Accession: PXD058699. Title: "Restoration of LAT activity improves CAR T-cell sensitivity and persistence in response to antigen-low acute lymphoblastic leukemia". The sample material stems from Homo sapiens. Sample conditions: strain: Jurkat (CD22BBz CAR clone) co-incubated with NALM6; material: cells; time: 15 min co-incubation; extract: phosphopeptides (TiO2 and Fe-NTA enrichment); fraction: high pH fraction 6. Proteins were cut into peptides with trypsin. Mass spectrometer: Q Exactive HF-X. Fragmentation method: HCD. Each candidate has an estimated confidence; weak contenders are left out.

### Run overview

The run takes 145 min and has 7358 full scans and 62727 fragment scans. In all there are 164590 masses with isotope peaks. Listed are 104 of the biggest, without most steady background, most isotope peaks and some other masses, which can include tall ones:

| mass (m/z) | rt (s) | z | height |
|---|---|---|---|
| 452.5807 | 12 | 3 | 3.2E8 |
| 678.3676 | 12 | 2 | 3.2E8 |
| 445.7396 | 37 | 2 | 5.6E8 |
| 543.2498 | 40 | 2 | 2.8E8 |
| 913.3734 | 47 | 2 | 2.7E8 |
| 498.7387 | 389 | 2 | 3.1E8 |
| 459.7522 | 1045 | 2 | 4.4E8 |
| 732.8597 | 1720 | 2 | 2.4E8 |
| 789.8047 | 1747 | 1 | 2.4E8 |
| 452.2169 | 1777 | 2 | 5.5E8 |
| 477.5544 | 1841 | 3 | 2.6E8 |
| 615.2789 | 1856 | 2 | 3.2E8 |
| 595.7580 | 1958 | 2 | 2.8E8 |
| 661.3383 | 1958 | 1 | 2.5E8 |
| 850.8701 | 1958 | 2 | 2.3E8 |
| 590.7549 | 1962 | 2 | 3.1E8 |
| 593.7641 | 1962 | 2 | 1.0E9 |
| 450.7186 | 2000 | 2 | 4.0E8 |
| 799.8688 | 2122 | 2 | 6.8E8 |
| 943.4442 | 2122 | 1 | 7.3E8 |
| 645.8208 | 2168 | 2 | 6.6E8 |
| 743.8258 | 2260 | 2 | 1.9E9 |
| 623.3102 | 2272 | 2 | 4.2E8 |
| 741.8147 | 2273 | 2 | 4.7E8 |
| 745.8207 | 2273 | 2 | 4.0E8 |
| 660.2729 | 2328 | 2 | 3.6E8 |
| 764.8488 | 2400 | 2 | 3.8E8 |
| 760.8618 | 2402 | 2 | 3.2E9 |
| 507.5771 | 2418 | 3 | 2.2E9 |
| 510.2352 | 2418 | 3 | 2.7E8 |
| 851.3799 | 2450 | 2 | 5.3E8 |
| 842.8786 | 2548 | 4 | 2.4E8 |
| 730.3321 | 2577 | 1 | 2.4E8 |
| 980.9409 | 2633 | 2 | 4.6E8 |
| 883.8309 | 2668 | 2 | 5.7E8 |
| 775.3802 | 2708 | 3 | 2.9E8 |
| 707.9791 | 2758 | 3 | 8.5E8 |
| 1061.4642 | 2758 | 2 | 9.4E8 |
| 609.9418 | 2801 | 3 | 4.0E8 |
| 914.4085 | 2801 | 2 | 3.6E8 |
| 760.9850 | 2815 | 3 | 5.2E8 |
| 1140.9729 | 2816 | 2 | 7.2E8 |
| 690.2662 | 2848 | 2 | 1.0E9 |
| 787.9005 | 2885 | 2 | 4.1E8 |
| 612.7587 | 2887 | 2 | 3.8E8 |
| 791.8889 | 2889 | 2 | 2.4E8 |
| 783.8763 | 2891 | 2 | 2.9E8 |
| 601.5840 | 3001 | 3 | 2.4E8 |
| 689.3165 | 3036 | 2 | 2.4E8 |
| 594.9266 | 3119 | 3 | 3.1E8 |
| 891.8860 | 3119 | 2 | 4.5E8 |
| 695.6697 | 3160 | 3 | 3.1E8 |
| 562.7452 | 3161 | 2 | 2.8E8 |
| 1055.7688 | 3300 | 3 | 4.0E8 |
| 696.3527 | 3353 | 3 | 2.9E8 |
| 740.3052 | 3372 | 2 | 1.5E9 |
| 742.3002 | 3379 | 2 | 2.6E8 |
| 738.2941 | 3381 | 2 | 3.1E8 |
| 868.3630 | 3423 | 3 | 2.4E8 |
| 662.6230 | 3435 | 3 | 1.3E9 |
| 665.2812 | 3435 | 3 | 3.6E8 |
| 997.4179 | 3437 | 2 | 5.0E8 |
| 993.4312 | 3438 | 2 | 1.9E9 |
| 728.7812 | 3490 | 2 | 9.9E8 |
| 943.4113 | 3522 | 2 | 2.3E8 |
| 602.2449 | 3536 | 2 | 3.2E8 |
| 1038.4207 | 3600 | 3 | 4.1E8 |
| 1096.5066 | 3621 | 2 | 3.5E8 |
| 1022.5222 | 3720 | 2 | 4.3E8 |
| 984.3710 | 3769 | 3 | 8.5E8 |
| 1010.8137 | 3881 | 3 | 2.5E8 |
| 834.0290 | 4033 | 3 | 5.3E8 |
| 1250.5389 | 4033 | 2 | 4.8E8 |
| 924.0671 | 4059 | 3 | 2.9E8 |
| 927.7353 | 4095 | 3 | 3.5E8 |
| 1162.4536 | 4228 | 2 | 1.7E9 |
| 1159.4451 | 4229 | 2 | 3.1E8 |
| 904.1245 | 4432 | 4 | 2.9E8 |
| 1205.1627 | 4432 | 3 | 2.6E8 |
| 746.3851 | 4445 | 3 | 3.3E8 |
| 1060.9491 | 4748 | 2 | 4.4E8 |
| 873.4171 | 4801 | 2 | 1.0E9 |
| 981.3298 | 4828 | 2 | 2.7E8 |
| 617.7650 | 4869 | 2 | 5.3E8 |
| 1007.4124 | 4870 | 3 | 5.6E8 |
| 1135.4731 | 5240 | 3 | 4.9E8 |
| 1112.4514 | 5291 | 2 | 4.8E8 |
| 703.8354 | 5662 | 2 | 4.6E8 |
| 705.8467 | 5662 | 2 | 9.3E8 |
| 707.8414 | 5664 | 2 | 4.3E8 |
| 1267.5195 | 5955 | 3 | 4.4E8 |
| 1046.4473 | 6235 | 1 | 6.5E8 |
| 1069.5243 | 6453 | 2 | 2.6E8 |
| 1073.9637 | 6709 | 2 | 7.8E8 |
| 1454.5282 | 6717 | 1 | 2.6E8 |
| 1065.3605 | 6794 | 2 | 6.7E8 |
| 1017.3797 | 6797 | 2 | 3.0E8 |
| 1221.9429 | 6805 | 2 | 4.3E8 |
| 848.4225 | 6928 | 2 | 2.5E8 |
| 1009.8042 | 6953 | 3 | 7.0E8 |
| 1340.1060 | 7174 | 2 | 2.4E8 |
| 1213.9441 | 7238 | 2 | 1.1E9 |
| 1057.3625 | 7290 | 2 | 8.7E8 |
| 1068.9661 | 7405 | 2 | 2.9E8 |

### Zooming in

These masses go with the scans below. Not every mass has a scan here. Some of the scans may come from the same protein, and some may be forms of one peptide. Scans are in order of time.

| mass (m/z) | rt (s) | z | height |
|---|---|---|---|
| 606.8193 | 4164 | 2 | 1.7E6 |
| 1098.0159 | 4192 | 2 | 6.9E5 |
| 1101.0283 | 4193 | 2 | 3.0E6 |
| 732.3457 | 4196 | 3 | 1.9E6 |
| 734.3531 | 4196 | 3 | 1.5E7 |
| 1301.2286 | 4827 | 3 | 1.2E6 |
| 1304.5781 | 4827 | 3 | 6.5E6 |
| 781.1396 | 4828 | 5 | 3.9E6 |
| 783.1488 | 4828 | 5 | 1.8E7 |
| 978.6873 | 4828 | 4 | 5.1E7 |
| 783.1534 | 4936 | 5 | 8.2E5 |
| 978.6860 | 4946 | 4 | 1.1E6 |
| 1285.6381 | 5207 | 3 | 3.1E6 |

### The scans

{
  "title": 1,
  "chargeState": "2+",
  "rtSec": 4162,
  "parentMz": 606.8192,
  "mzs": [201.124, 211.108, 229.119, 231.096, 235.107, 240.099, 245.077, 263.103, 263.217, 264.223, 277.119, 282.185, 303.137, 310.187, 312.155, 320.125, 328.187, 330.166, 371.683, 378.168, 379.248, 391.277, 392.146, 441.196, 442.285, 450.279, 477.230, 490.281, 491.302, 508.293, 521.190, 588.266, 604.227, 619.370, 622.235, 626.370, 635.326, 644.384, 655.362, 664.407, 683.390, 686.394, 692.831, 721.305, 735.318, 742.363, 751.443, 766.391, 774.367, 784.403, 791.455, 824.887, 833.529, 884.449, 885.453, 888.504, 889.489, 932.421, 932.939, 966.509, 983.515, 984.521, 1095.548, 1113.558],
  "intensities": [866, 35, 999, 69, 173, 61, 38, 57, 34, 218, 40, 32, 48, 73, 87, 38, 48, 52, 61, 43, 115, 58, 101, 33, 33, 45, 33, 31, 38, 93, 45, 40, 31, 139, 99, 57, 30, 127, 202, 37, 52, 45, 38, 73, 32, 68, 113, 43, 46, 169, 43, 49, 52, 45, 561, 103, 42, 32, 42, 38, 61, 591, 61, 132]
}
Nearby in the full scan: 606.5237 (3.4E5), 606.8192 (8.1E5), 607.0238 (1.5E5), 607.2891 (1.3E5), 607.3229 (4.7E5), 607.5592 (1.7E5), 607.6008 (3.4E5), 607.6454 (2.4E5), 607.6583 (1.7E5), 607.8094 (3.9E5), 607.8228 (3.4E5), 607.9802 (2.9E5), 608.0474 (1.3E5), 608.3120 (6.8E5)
Fragment ions:
y2 +IK[+4.0251] 264.22
y3 +D 379.25
y4 +E 508.29
y5 +F 655.36
y6 +E 784.40
y7 +T 885.45
y8 +V 984.52
y9 +E 1113.56
b2 +VE 229.12
b3 +V 328.19
y4-H2O 490.28
y6-H2O 766.39
y8-H2O 966.51
y9-H2O 1095.55
b2-H2O 211.11
a2 201.12
internal TE 231.10
internal ED 245.08
internal EF 277.12
internal EVT-H2O 312.16
internal EVT 330.17
internal TEF 378.17
internal FED 392.15
internal EFED 521.19
Candidate: VEVTEFEDIK[+4.0251] (prob. 99%)

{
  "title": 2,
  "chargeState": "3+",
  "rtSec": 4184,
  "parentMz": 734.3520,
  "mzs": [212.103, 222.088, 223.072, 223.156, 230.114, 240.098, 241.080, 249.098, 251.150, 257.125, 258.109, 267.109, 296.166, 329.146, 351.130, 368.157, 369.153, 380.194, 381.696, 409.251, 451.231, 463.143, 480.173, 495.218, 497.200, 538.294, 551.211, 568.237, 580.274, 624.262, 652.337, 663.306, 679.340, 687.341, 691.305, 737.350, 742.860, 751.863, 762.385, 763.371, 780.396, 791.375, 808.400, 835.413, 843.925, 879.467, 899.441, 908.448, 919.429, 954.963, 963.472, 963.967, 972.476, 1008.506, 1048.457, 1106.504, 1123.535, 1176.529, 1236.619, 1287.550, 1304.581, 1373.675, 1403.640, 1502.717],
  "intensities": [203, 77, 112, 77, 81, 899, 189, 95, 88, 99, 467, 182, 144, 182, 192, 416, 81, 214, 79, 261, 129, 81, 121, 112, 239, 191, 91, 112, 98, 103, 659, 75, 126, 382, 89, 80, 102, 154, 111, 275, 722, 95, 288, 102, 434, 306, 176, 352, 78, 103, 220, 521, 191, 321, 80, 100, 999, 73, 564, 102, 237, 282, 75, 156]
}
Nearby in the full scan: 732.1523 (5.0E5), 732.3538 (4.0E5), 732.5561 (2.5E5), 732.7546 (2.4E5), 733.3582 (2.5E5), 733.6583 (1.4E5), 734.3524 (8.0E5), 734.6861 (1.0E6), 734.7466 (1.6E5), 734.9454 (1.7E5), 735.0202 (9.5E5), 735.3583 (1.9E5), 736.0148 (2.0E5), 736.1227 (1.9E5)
Fragment ions:
y2 +DR[+6.0201] 296.17
y3 +I 409.25
y4 +E 538.29
y5 +N 652.34
y6 +Q 780.40
y7 +V 879.47
y8 +E 1008.51
y9 +D 1123.54
y10 +I 1236.62
y11 +H 1373.68
y11²⁺ 687.34
y12 +E 1502.72
y12²⁺ 751.86
y13²⁺ +I 808.40
y14²⁺ +A 843.93
y15²⁺ +E 908.45
y16²⁺ +Q 972.48
b2 +EQ 258.11
y6-H2O 762.39
y6-NH3 763.37
y6-H2O²⁺ 381.70
y9-NH3 1106.50
y12-H2O²⁺ 742.86
y14-NH3²⁺ 835.41
y15-H2O²⁺ 899.44
y16-H2O²⁺ 963.47
y16-NH3²⁺ 963.97
b2-H2O 240.10
b2-NH3 241.08
b3-H2O 368.16
b4-H2O 497.20
b5-H2O 568.24
b10-NH3 1176.53
b11-H2O 1304.58
b12-H2O 1403.64
a2 230.11
internal HI-CO 223.16
internal EH-H2O 249.10
internal HI 251.15
internal QQ 257.13
internal EH 267.11
internal QEA 329.15
internal IEH 380.19
internal AIEH 451.23
internal EHID 495.22
Candidate: EQQEAIEHIDEVQNEIDR[+6.0201] (prob. 99%)

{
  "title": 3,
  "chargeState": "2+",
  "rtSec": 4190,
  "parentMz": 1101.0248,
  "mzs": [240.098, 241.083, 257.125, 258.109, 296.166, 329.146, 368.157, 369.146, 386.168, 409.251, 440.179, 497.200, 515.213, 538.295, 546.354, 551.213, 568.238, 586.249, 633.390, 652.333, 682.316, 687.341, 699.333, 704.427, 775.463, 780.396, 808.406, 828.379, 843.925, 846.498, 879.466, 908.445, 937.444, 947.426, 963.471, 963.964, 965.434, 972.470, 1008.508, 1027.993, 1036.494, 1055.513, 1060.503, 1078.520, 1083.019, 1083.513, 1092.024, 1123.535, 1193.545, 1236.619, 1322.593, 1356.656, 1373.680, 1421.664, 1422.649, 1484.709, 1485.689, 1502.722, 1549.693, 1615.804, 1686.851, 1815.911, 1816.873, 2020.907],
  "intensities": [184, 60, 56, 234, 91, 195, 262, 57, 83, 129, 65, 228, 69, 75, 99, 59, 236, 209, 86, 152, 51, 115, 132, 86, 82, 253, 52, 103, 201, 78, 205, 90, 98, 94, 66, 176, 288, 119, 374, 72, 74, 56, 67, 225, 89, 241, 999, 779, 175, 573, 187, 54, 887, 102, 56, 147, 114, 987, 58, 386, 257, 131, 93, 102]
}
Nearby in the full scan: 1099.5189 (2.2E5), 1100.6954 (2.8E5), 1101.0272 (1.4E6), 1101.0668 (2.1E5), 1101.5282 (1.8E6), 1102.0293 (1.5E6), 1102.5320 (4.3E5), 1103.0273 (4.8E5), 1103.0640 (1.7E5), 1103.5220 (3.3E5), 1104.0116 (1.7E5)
The same neutral mass as scan 2, in a different charge state and at about the same time. The peaks in common include scan 2's y10, y11, y11²⁺, y12, y13²⁺, y14²⁺, y15²⁺ and y16²⁺.
Fragment ions:
y2 +DR[+6.0201] 296.17
y3 +I 409.25
y4 +E 538.30
y5 +N 652.33
y6 +Q 780.40
y7 +V 879.47
y8 +E 1008.51
y9 +D 1123.54
y10 +I 1236.62
y11 +H 1373.68
y11²⁺ 687.34
y12 +E 1502.72
y13 +I 1615.80
y13²⁺ 808.41
y14 +A 1686.85
y14²⁺ 843.93
y15²⁺ +E 908.45
y16²⁺ +Q 972.47
b2 +EQ 258.11
b3 +Q 386.17
b4 +E 515.21
b5 +A 586.25
b6 +I 699.33
b7 +E 828.38
b8 +H 965.43
b9 +I 1078.52
b10 +D 1193.55
b11 +E 1322.59
b12 +V 1421.66
b17 2020.91
y11-NH3 1356.66
y12-H2O 1484.71
y12-NH3 1485.69
y16-H2O²⁺ 963.47
y16-NH3²⁺ 963.96
y17-NH3²⁺ 1027.99
b2-H2O 240.10
b2-NH3 241.08
b3-H2O 368.16
b4-H2O 497.20
b5-H2O 568.24
b8-H2O 947.43
b9-H2O 1060.50
a8 937.44
precursor-H2O²⁺ 1092.02
internal QQ 257.13
internal QEA 329.15
Candidate: EQQEAIEHIDEVQNEIDR[+6.0201] (prob. 99%)

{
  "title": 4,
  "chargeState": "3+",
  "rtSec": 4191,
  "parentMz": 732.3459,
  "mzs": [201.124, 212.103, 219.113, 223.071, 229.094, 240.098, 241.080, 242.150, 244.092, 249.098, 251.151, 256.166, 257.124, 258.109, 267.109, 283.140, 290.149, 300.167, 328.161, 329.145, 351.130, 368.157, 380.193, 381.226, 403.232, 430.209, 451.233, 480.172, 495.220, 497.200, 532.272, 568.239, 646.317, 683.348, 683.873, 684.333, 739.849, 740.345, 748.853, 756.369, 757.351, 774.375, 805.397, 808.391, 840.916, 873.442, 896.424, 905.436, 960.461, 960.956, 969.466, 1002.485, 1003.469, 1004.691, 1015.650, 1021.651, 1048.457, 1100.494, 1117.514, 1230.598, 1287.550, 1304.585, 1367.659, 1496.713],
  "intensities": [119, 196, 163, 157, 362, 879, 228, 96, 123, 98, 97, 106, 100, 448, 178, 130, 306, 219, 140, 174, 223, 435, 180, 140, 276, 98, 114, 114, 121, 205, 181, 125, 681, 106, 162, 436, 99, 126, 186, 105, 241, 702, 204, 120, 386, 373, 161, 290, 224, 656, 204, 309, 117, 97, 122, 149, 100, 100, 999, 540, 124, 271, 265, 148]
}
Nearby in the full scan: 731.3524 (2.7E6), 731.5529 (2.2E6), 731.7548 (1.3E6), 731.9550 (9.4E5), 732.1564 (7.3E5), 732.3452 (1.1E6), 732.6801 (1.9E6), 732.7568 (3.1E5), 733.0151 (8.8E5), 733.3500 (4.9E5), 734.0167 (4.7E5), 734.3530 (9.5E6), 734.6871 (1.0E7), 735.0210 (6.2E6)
Compared with scan 2, the neutral mass is about 6.02 Da lighter. Shared peaks include that scan's b2. Moved by the same mass: that scan's y2 to 290.15, y3 to 403.23, y4 to 532.27, y5 to 646.32, y6 to 774.38.
Fragment ions:
y2 +DR 290.15
y3 +I 403.23
y4 +E 532.27
y5 +N 646.32
y6 +Q 774.38
y7 +V 873.44
y8 +E 1002.49
y9 +D 1117.51
y10 +I 1230.60
y11 +H 1367.66
y11²⁺ 684.33
y12 +E 1496.71
y12²⁺ 748.85
y13²⁺ +I 805.40
y14²⁺ +A 840.92
y15²⁺ +E 905.44
y16²⁺ +Q 969.47
b2 +EQ 258.11
y6-H2O 756.37
y6-NH3 757.35
y9-NH3 1100.49
y12-H2O²⁺ 739.85
y12-NH3²⁺ 740.35
y15-H2O²⁺ 896.42
y16-H2O²⁺ 960.46
y16-NH3²⁺ 960.96
b2-H2O 240.10
b2-NH3 241.08
b3-H2O 368.16
b4-H2O 497.20
b5-H2O 568.24
b11-H2O 1304.59
internal NE 244.09
internal EH-H2O 249.10
internal HI 251.15
internal QQ 257.12
internal EH 267.11
internal QEA 329.15
internal IEH 380.19
internal AIEH 451.23
internal EHID 495.22
Candidate: EQQEAIEHIDEVQNEIDR (prob. 99%)

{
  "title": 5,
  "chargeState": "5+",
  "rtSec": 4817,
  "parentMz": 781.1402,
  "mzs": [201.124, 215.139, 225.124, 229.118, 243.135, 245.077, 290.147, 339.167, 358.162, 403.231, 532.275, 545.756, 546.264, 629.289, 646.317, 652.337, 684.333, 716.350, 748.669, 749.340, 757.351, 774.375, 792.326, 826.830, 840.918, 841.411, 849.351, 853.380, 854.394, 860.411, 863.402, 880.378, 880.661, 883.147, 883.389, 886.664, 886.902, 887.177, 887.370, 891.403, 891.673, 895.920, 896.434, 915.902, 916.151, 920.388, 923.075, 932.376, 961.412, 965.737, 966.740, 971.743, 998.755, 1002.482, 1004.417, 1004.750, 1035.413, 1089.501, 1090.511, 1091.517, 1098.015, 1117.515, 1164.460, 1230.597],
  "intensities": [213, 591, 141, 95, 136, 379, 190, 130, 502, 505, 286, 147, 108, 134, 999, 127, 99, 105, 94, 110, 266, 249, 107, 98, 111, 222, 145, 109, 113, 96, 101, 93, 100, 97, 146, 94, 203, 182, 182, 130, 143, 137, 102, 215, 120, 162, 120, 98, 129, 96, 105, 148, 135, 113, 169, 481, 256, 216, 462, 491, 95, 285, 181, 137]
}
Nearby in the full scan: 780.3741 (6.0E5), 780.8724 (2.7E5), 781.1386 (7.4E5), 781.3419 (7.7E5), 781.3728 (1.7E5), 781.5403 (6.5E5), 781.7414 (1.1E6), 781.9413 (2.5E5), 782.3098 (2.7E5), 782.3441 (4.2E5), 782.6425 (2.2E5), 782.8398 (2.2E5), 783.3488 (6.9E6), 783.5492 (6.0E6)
Against scan 4, this peptide measures about 1706.65 Da heavier. Recurring here: scan 4's y4, y5, y6, y8, y9, y10, y11²⁺ and y14²⁺.
Fragment ions:
y2 +DR 290.15
y3 +I 403.23
y4 +E 532.28
y5 +N 646.32
y6 +Q 774.38
y8 +EV 1002.48
y9 +D 1117.52
y10 +I 1230.60
y11²⁺ +H 684.33
y14²⁺ +AIE 840.92
y18²⁺ 1098.02
b2 +EL 243.14
y5-NH3 629.29
y6-NH3 757.35
y15-H2O²⁺ 896.43
y18-NH3²⁺ 1089.50
b2-H2O 225.12
b3-H2O 339.17
b7-H2O 792.33
b8-H2O 849.35
b9-H2O 920.39
b10-H2O 1035.41
b11-H2O 1164.46
a2 215.14
internal ID-CO 201.12
internal ID 229.12
internal DE 245.08
internal IDE 358.16
Candidate: ELNSNHDGADETS[+79.9663]EKEQQEAIEHIDEVQNEIDR (prob. 55%); alternatively ELNSNHDGADET[+79.9663]SEKEQQEAIEHIDEVQNEIDR (prob. 20%); alternatively ELNS[+79.9663]NHDGADETSEKEQQEAIEHIDEVQNEIDR (prob. 10%)
Too few site-determining ions to place the modification firmly.

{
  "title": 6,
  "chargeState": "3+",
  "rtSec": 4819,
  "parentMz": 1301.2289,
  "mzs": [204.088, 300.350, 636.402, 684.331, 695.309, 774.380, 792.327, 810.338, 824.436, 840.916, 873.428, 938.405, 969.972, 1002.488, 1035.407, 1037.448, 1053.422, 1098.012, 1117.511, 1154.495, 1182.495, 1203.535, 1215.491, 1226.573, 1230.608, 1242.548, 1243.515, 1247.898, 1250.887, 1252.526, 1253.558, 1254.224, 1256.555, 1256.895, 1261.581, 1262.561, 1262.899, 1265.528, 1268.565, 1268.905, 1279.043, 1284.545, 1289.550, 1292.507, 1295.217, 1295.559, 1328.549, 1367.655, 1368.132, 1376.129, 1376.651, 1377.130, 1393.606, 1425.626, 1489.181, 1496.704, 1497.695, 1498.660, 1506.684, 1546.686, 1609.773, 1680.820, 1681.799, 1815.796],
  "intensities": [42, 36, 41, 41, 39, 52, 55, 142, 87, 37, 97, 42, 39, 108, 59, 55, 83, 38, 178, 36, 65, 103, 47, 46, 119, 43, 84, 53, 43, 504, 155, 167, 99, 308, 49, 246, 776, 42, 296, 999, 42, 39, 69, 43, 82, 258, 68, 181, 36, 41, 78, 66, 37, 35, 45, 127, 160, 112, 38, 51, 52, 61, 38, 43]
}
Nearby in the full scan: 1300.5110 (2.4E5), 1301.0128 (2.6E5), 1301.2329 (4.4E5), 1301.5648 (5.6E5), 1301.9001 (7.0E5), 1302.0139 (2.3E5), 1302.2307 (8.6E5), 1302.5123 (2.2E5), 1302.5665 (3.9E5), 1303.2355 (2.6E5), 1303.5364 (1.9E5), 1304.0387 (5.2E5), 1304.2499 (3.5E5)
Relative to scan 4, the neutral mass is about 1706.65 Da heavier. Shared peaks include that scan's y7, y8, y9, y10, y11, y11²⁺, y12 and y14²⁺.
Fragment ions:
y6 774.38
y7 +V 873.43
y8 +E 1002.49
y9 +D 1117.51
y10 +I 1230.61
y11 +H 1367.66
y11²⁺ 684.33
y12 +E 1496.70
y13 +I 1609.77
y14 +A 1680.82
y14²⁺ 840.92
y18²⁺ 1098.01
y20²⁺ +EK 1226.57
y26²⁺ 1546.69
y30³⁺ 1182.50
b6 695.31
b7 +D 810.34
b9 +GA 938.41
b10 +D 1053.42
y23-H3PO4²⁺ 1376.13
y26-H3PO4²⁺ 1497.70
b7-H2O 792.33
b10-H2O 1035.41
b12-H2O 1265.53
b21-H3PO4²⁺ 1154.50
precursor-H3PO4³⁺ 1268.57
precursor-H2O³⁺ 1295.22
precursor-NH3³⁺ 1295.56
precursor-H3PO4³⁺+i 1268.91
Candidate: ELNSNHDGADETS[+79.9663]EKEQQEAIEHIDEVQNEIDR (prob. 60%); alternatively ELNSNHDGADET[+79.9663]SEKEQQEAIEHIDEVQNEIDR (prob. 30%)
Too few site-determining ions to place the modification firmly.

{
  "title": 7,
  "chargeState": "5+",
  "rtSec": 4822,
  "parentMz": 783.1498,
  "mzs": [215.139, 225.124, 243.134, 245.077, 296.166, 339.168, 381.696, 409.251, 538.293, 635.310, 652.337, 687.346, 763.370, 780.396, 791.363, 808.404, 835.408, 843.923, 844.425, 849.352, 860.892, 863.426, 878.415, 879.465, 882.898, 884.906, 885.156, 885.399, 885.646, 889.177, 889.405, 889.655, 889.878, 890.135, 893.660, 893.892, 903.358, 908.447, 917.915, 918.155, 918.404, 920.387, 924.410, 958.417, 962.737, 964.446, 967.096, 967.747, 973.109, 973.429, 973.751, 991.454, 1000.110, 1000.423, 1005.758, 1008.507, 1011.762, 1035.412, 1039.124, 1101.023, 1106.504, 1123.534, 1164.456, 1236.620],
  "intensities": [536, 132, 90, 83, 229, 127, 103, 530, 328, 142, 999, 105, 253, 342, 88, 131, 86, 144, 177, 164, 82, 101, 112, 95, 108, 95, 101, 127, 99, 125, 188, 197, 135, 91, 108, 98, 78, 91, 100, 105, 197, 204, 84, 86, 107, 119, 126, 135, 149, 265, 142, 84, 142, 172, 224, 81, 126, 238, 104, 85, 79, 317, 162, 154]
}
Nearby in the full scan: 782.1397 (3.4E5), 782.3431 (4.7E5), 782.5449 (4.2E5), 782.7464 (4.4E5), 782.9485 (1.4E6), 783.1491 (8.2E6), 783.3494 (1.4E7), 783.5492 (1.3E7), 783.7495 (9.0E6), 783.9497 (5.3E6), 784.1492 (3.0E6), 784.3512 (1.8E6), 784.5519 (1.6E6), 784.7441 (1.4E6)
Against scan 3, the neutral mass is about 1710.68 Da heavier. The peaks in common include scan 3's y7, y8, y9, y10, y11²⁺, y13²⁺, y14²⁺ and y15²⁺.
Fragment ions:
y2 +DR[+6.0201] 296.17
y3 +I 409.25
y4 +E 538.29
y5 +N 652.34
y6 +Q 780.40
y7 +V 879.47
y8 +E 1008.51
y9 +D 1123.53
y10 +I 1236.62
y11²⁺ +H 687.35
y13²⁺ +IE 808.40
y14²⁺ +A 843.92
y15²⁺ +E 908.45
y18²⁺ +EQQ 1101.02
b2 +EL 243.13
b26³⁺ 1011.76
y5-NH3 635.31
y6-NH3 763.37
y6-H2O²⁺ 381.70
y9-NH3 1106.50
y14-NH3²⁺ 835.41
b2-H2O 225.12
b3-H2O 339.17
b8-H2O 849.35
b9-H2O 920.39
b10-H2O 1035.41
b11-H2O 1164.46
a2 215.14
internal DE 245.08
y14²⁺+i 844.43
Candidate: ELNSNHDGADETS[+79.9663]EK[+4.0251]EQQEAIEHIDEVQNEIDR[+6.0201] (prob. 55%); alternatively ELNSNHDGADET[+79.9663]SEK[+4.0251]EQQEAIEHIDEVQNEIDR[+6.0201] (prob. 20%); alternatively ELNS[+79.9663]NHDGADETSEK[+4.0251]EQQEAIEHIDEVQNEIDR[+6.0201] (prob. 10%)
Too few site-determining ions to place the modification firmly.

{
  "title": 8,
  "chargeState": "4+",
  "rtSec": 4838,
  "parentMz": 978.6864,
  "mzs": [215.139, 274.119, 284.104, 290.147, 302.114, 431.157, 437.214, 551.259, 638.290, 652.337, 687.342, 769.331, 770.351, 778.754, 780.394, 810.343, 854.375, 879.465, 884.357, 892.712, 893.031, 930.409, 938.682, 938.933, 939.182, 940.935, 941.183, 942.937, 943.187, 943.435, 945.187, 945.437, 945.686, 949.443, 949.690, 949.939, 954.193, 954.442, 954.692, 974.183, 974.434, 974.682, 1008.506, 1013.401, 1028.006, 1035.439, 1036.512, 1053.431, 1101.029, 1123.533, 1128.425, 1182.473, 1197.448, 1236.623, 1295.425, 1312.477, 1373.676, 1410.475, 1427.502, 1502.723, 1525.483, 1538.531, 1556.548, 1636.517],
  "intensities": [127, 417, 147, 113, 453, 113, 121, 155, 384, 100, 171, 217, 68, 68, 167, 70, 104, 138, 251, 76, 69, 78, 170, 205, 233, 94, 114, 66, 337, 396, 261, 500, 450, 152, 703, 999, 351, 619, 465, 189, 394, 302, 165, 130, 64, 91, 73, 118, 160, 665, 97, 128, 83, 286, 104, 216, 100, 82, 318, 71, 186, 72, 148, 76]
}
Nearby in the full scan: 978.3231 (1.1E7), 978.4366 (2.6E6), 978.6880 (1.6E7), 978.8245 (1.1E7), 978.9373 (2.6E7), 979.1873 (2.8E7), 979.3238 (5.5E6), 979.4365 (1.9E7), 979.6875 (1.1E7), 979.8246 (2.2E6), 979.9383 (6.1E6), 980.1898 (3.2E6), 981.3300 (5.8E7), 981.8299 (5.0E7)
Compared with scan 3, this peptide measures about 1710.68 Da heavier. Shared peaks include that scan's y6, y7, y8, y9, y10, y11, y11²⁺ and y12.
Fragment ions:
y5 652.34
y6 +Q 780.39
y7 +V 879.47
y8 +E 1008.51
y9 +D 1123.53
y10 +I 1236.62
y11 +H 1373.68
y11²⁺ 687.34
y12 +E 1502.72
y17²⁺ 1036.51
y18²⁺ +E 1101.03
b7 810.34
b10 +GAD 1053.43
b11 +E 1182.47
b23³⁺ 892.71
b24³⁺ +I 930.41
y17-NH3²⁺ 1028.01
a2 215.14
precursor-H3PO4⁴⁺ 954.19
precursor-H2O⁴⁺ 974.18
precursor-NH3⁴⁺ 974.43
precursor-H3PO4⁴⁺+i 954.44
precursor-H3PO4⁴⁺+2i 954.69
precursor-NH3⁴⁺+i 974.68
Candidate: ELNSNHDGADETS[+79.9663]EK[+4.0251]EQQEAIEHIDEVQNEIDR[+6.0201] (prob. 60%); alternatively ELNSNHDGADET[+79.9663]SEK[+4.0251]EQQEAIEHIDEVQNEIDR[+6.0201] (prob. 25%)
Too few site-determining ions to place the modification firmly.

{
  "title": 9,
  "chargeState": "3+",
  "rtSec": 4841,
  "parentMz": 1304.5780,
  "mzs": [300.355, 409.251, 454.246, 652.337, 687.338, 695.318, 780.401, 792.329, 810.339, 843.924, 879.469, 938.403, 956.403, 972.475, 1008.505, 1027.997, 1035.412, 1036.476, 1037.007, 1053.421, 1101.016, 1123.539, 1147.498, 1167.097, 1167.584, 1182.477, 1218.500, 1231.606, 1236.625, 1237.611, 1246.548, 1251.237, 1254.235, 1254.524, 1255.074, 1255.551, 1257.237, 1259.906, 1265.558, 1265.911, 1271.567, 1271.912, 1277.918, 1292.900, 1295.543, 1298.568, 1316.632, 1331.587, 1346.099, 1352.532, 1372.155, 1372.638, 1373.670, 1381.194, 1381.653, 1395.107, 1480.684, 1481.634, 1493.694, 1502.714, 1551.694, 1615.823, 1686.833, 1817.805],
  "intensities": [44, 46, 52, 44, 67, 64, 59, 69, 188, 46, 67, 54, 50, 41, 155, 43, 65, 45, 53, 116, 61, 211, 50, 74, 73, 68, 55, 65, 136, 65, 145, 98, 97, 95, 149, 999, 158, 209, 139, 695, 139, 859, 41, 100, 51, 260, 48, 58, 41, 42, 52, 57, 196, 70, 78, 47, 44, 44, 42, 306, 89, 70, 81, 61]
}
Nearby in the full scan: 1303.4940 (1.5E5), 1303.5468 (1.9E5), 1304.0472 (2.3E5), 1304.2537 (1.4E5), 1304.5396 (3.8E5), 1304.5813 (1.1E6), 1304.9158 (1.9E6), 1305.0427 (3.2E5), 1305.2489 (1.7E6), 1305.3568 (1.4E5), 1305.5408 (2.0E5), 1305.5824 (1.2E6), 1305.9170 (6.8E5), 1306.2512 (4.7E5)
Compared with scan 3, this peptide measures about 1710.68 Da heavier. Recurring here: scan 3's y10, y11, y11²⁺, y12, y13, y14, y14²⁺ and y16²⁺.
Fragment ions:
y3 +IDR[+6.0201] 409.25
y5 +NE 652.34
y6 +Q 780.40
y7 +V 879.47
y8 +E 1008.51
y9 +D 1123.54
y10 +I 1236.63
y11 +H 1373.67
y11²⁺ 687.34
y12 +E 1502.71
y13 +I 1615.82
y14 +A 1686.83
y14²⁺ 843.92
y16²⁺ +QE 972.48
y18²⁺ +EQ 1101.02
y19²⁺ +K[+4.0251] 1167.10
y20²⁺ +E 1231.61
y26²⁺ 1551.69
b6 695.32
b7 +D 810.34
b9 +GA 938.40
b10 +D 1053.42
b11 +E 1182.48
b24²⁺ 1395.11
y17-NH3²⁺ 1028.00
y22-H3PO4²⁺ 1316.63
b7-H2O 792.33
b10-H2O 1035.41
b13-H3PO4 1352.53
b24-H3PO4²⁺ 1346.10
precursor-H3PO4³⁺ 1271.91
precursor-H2O³⁺ 1298.57
Candidate: ELNSNHDGADETS[+79.9663]EK[+4.0251]EQQEAIEHIDEVQNEIDR[+6.0201] (prob. 70%); alternatively ELNSNHDGADET[+79.9663]SEK[+4.0251]EQQEAIEHIDEVQNEIDR[+6.0201] (prob. 25%)
Too few site-determining ions to place the modification firmly.

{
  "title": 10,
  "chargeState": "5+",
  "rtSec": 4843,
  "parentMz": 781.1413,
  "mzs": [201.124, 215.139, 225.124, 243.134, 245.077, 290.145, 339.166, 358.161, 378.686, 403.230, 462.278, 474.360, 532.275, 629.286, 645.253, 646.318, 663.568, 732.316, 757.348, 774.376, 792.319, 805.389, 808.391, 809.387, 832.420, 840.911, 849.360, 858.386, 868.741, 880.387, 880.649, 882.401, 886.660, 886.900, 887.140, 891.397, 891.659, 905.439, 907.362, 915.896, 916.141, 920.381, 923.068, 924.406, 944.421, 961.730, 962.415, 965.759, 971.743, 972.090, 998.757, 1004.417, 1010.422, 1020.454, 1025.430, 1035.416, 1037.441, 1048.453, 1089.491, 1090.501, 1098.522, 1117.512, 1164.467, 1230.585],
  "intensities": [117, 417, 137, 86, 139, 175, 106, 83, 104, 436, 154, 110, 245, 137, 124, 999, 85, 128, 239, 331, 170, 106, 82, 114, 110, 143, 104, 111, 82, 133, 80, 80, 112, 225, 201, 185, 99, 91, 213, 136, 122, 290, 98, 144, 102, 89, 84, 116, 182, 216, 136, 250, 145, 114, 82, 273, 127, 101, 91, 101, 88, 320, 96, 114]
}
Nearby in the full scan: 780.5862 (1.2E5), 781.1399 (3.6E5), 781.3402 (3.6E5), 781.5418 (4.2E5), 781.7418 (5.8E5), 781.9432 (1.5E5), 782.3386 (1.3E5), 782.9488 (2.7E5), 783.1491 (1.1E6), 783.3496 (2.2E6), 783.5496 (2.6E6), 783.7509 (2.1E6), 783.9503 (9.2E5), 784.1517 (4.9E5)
Fragment ions:
y2 +DR 290.15
y3 +I 403.23
y4 +E 532.28
y5 +N 646.32
y6 +Q 774.38
y9 +DEV 1117.51
y10 +I 1230.59
y13²⁺ +IEH 805.39
y14²⁺ +A 840.91
y15²⁺ +E 905.44
b2 +EL 243.13
b26³⁺ 1010.42
y5-NH3 629.29
y6-NH3 757.35
y6-H2O²⁺ 378.69
y18-NH3²⁺ 1089.49
b2-H2O 225.12
b3-H2O 339.17
b7-H2O 792.32
b8-H2O 849.36
b9-H2O 920.38
b10-H2O 1035.42
b11-H2O 1164.47
a2 215.14
internal DE 245.08
internal IDE 358.16
Candidate: ELNSNHDGADETS[+79.9663]EKEQQEAIEHIDEVQNEIDR (prob. 50%); alternatively ELNS[+79.9663]NHDGADETSEKEQQEAIEHIDEVQNEIDR (prob. 20%); alternatively ELNSNHDGADET[+79.9663]SEKEQQEAIEHIDEVQNEIDR (prob. 20%)
Too few site-determining ions to place the modification firmly.

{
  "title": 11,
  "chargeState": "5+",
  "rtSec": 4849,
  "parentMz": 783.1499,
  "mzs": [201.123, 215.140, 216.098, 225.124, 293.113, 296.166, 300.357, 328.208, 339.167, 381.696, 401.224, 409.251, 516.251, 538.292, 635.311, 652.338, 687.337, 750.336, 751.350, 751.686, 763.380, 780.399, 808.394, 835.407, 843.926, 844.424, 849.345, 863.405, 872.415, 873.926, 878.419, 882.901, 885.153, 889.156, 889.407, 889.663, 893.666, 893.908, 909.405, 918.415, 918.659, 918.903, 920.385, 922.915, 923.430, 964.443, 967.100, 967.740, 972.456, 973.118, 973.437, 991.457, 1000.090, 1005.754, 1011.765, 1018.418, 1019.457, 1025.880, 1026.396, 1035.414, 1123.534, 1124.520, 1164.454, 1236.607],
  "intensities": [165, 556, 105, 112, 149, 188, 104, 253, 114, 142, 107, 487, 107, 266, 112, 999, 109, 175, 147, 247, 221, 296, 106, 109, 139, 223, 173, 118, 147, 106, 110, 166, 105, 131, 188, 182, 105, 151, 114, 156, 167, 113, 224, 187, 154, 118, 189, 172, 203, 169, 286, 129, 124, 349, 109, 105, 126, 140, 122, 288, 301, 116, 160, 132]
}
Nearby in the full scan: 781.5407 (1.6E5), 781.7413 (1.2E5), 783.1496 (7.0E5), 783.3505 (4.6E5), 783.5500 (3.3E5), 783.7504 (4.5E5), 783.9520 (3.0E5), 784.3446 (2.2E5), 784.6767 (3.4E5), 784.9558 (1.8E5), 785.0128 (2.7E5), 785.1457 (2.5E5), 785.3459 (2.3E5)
Fragment ions:
y2 +DR[+6.0201] 296.17
y3 +I 409.25
y4 +E 538.29
y5 +N 652.34
y6 +Q 780.40
y9 +DEV 1123.53
y10 +I 1236.61
y11²⁺ +H 687.34
y13²⁺ +IE 808.39
y14²⁺ +A 843.93
y16²⁺ +QE 972.46
b26³⁺ 1011.77
y5-NH3 635.31
y6-NH3 763.38
y6-H2O²⁺ 381.70
y14-NH3²⁺ 835.41
b2-H2O 225.12
b3-H2O 339.17
b8-H2O 849.35
b9-H2O 920.39
b10-H2O 1035.41
b11-H2O 1164.45
a2 215.14
y14²⁺+i 844.42
Candidate: ELNSNHDGADETS[+79.9663]EK[+4.0251]EQQEAIEHIDEVQNEIDR[+6.0201] (prob. 50%); alternatively ELNS[+79.9663]NHDGADETSEK[+4.0251]EQQEAIEHIDEVQNEIDR[+6.0201] (prob. 20%); alternatively ELNSNHDGADET[+79.9663]SEK[+4.0251]EQQEAIEHIDEVQNEIDR[+6.0201] (prob. 20%)
Too few site-determining ions to place the modification firmly.

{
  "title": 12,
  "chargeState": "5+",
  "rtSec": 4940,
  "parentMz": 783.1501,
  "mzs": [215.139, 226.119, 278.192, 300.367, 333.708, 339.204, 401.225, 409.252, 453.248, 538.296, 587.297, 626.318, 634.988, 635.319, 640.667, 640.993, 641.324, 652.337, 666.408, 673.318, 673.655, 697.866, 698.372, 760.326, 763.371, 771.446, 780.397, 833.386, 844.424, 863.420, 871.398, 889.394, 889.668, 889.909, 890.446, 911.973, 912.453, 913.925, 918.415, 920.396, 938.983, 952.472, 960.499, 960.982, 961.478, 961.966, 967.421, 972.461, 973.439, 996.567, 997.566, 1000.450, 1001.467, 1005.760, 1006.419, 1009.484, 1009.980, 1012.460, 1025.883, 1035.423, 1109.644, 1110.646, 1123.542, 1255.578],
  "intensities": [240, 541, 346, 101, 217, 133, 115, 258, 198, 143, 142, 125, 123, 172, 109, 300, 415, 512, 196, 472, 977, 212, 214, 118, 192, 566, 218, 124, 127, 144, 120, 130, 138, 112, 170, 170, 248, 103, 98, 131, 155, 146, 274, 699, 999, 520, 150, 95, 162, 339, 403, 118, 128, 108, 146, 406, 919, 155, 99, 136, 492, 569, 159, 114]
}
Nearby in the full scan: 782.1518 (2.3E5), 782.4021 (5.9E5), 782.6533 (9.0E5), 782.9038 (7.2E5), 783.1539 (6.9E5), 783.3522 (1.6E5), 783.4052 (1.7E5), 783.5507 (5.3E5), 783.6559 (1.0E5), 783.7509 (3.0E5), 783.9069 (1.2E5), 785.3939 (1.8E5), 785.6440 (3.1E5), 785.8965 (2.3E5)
Against scan 3, the neutral mass is about 1710.68 Da heavier. Recurring here: that scan's y3, y4, y5, y6 and y9.
Fragment ions:
y3 +IDR[+6.0201] 409.25
y4 +E 538.30
y5 +N 652.34
y6 +Q 780.40
y9 +DEV 1123.54
y6-NH3 763.37
b9-H3PO4 920.40
b10-H3PO4 1035.42
a2 215.14
Candidate: ELNS[+79.9663]NHDGADETSEK[+4.0251]EQQEAIEHIDEVQNEIDR[+6.0201] (prob. 65%); alternatively ELNSNHDGADETS[+79.9663]EK[+4.0251]EQQEAIEHIDEVQNEIDR[+6.0201] (prob. 15%); alternatively ELNSNHDGADET[+79.9663]SEK[+4.0251]EQQEAIEHIDEVQNEIDR[+6.0201] (prob. 10%)
Too few site-determining ions to place the modification firmly.

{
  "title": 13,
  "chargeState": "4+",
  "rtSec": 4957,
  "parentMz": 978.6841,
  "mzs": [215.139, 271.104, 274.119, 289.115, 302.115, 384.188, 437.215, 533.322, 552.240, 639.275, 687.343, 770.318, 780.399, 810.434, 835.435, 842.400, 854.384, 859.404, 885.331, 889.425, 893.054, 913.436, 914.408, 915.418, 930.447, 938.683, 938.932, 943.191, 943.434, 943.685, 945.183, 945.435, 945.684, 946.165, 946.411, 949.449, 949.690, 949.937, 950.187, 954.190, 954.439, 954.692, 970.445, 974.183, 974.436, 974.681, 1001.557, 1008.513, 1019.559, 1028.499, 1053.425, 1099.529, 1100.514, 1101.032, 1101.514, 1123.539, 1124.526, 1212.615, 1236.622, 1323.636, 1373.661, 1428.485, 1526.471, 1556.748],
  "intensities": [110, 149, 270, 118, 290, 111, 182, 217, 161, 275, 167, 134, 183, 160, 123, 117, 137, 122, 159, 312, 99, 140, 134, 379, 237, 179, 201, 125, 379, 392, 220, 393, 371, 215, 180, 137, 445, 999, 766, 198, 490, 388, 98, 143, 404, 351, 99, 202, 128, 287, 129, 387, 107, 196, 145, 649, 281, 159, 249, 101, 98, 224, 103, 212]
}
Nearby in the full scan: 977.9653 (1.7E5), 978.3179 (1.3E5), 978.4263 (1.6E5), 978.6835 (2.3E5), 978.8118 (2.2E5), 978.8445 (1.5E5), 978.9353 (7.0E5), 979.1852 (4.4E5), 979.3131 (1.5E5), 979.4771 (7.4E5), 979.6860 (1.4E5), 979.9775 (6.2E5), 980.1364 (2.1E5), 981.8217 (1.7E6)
Fragment ions:
y6 780.40
y8 +EV 1008.51
y9 +D 1123.54
y10 +I 1236.62
y11²⁺ +H 687.34
y18²⁺ 1101.03
b10 1053.43
a2 215.14
precursor-H3PO4⁴⁺ 954.19
precursor-H2O⁴⁺ 974.18
precursor-NH3⁴⁺ 974.44
precursor-H3PO4⁴⁺+i 954.44
precursor-H3PO4⁴⁺+2i 954.69
precursor-NH3⁴⁺+i 974.68
Candidate: ELNSNHDGADETS[+79.9663]EK[+4.0251]EQQEAIEHIDEVQNEIDR[+6.0201] (prob. 30%); alternatively ELNSNHDGADET[+79.9663]SEK[+4.0251]EQQEAIEHIDEVQNEIDR[+6.0201] (prob. 15%); alternatively ELNS[+79.9663]NHDGADETSEK[+4.0251]EQQEAIEHIDEVQNEIDR[+6.0201] (prob. 10%)
Too few site-determining ions to place the modification firmly.

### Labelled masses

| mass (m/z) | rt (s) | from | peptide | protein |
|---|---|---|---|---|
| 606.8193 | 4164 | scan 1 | VEVTEFEDIK[+4.0251] | SET (or a close relative) |
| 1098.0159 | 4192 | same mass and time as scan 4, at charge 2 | EQQEAIEHIDEVQNEIDR | SET (or a close relative) |
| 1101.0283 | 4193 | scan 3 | EQQEAIEHIDEVQNEIDR[+6.0201] | SET (or a close relative) |
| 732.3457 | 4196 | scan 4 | EQQEAIEHIDEVQNEIDR | SET (or a close relative) |
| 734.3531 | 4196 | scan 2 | EQQEAIEHIDEVQNEIDR[+6.0201] | SET (or a close relative) |
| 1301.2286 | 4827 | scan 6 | ELNSNHDGADETS[+79.9663]EKEQQEAIEHIDEVQNEIDR (site uncertain) | SET |
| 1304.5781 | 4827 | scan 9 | ELNSNHDGADETS[+79.9663]EK[+4.0251]EQQEAIEHIDEVQNEIDR[+6.0201] (site uncertain) | SET |
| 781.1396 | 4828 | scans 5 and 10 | ELNSNHDGADETS[+79.9663]EKEQQEAIEHIDEVQNEIDR (site uncertain) | SET |
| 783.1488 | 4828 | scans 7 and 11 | ELNSNHDGADETS[+79.9663]EK[+4.0251]EQQEAIEHIDEVQNEIDR[+6.0201] (site uncertain) | SET |
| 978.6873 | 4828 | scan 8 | ELNSNHDGADETS[+79.9663]EK[+4.0251]EQQEAIEHIDEVQNEIDR[+6.0201] (site uncertain) | SET |
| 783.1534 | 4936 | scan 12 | ELNS[+79.9663]NHDGADETSEK[+4.0251]EQQEAIEHIDEVQNEIDR[+6.0201] (site uncertain) | SET |
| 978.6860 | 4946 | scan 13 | ELNSNHDGADETS[+79.9663]EK[+4.0251]EQQEAIEHIDEVQNEIDR[+6.0201] (only a guess) | SET, if the peptide is right |
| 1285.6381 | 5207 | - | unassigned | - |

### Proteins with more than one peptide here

- Scans 1, 2, 3, 4, 5, 6, 7, 8, 9, 10, 11 and 12: 3 peptides of Isoform 2 of Protein SET (SET, Q01105-2). These scans cover residues 12-44 and 110-119 of its 277 residues. 2 of the peptides could also come from a close relative. Scan 13 may belong here too.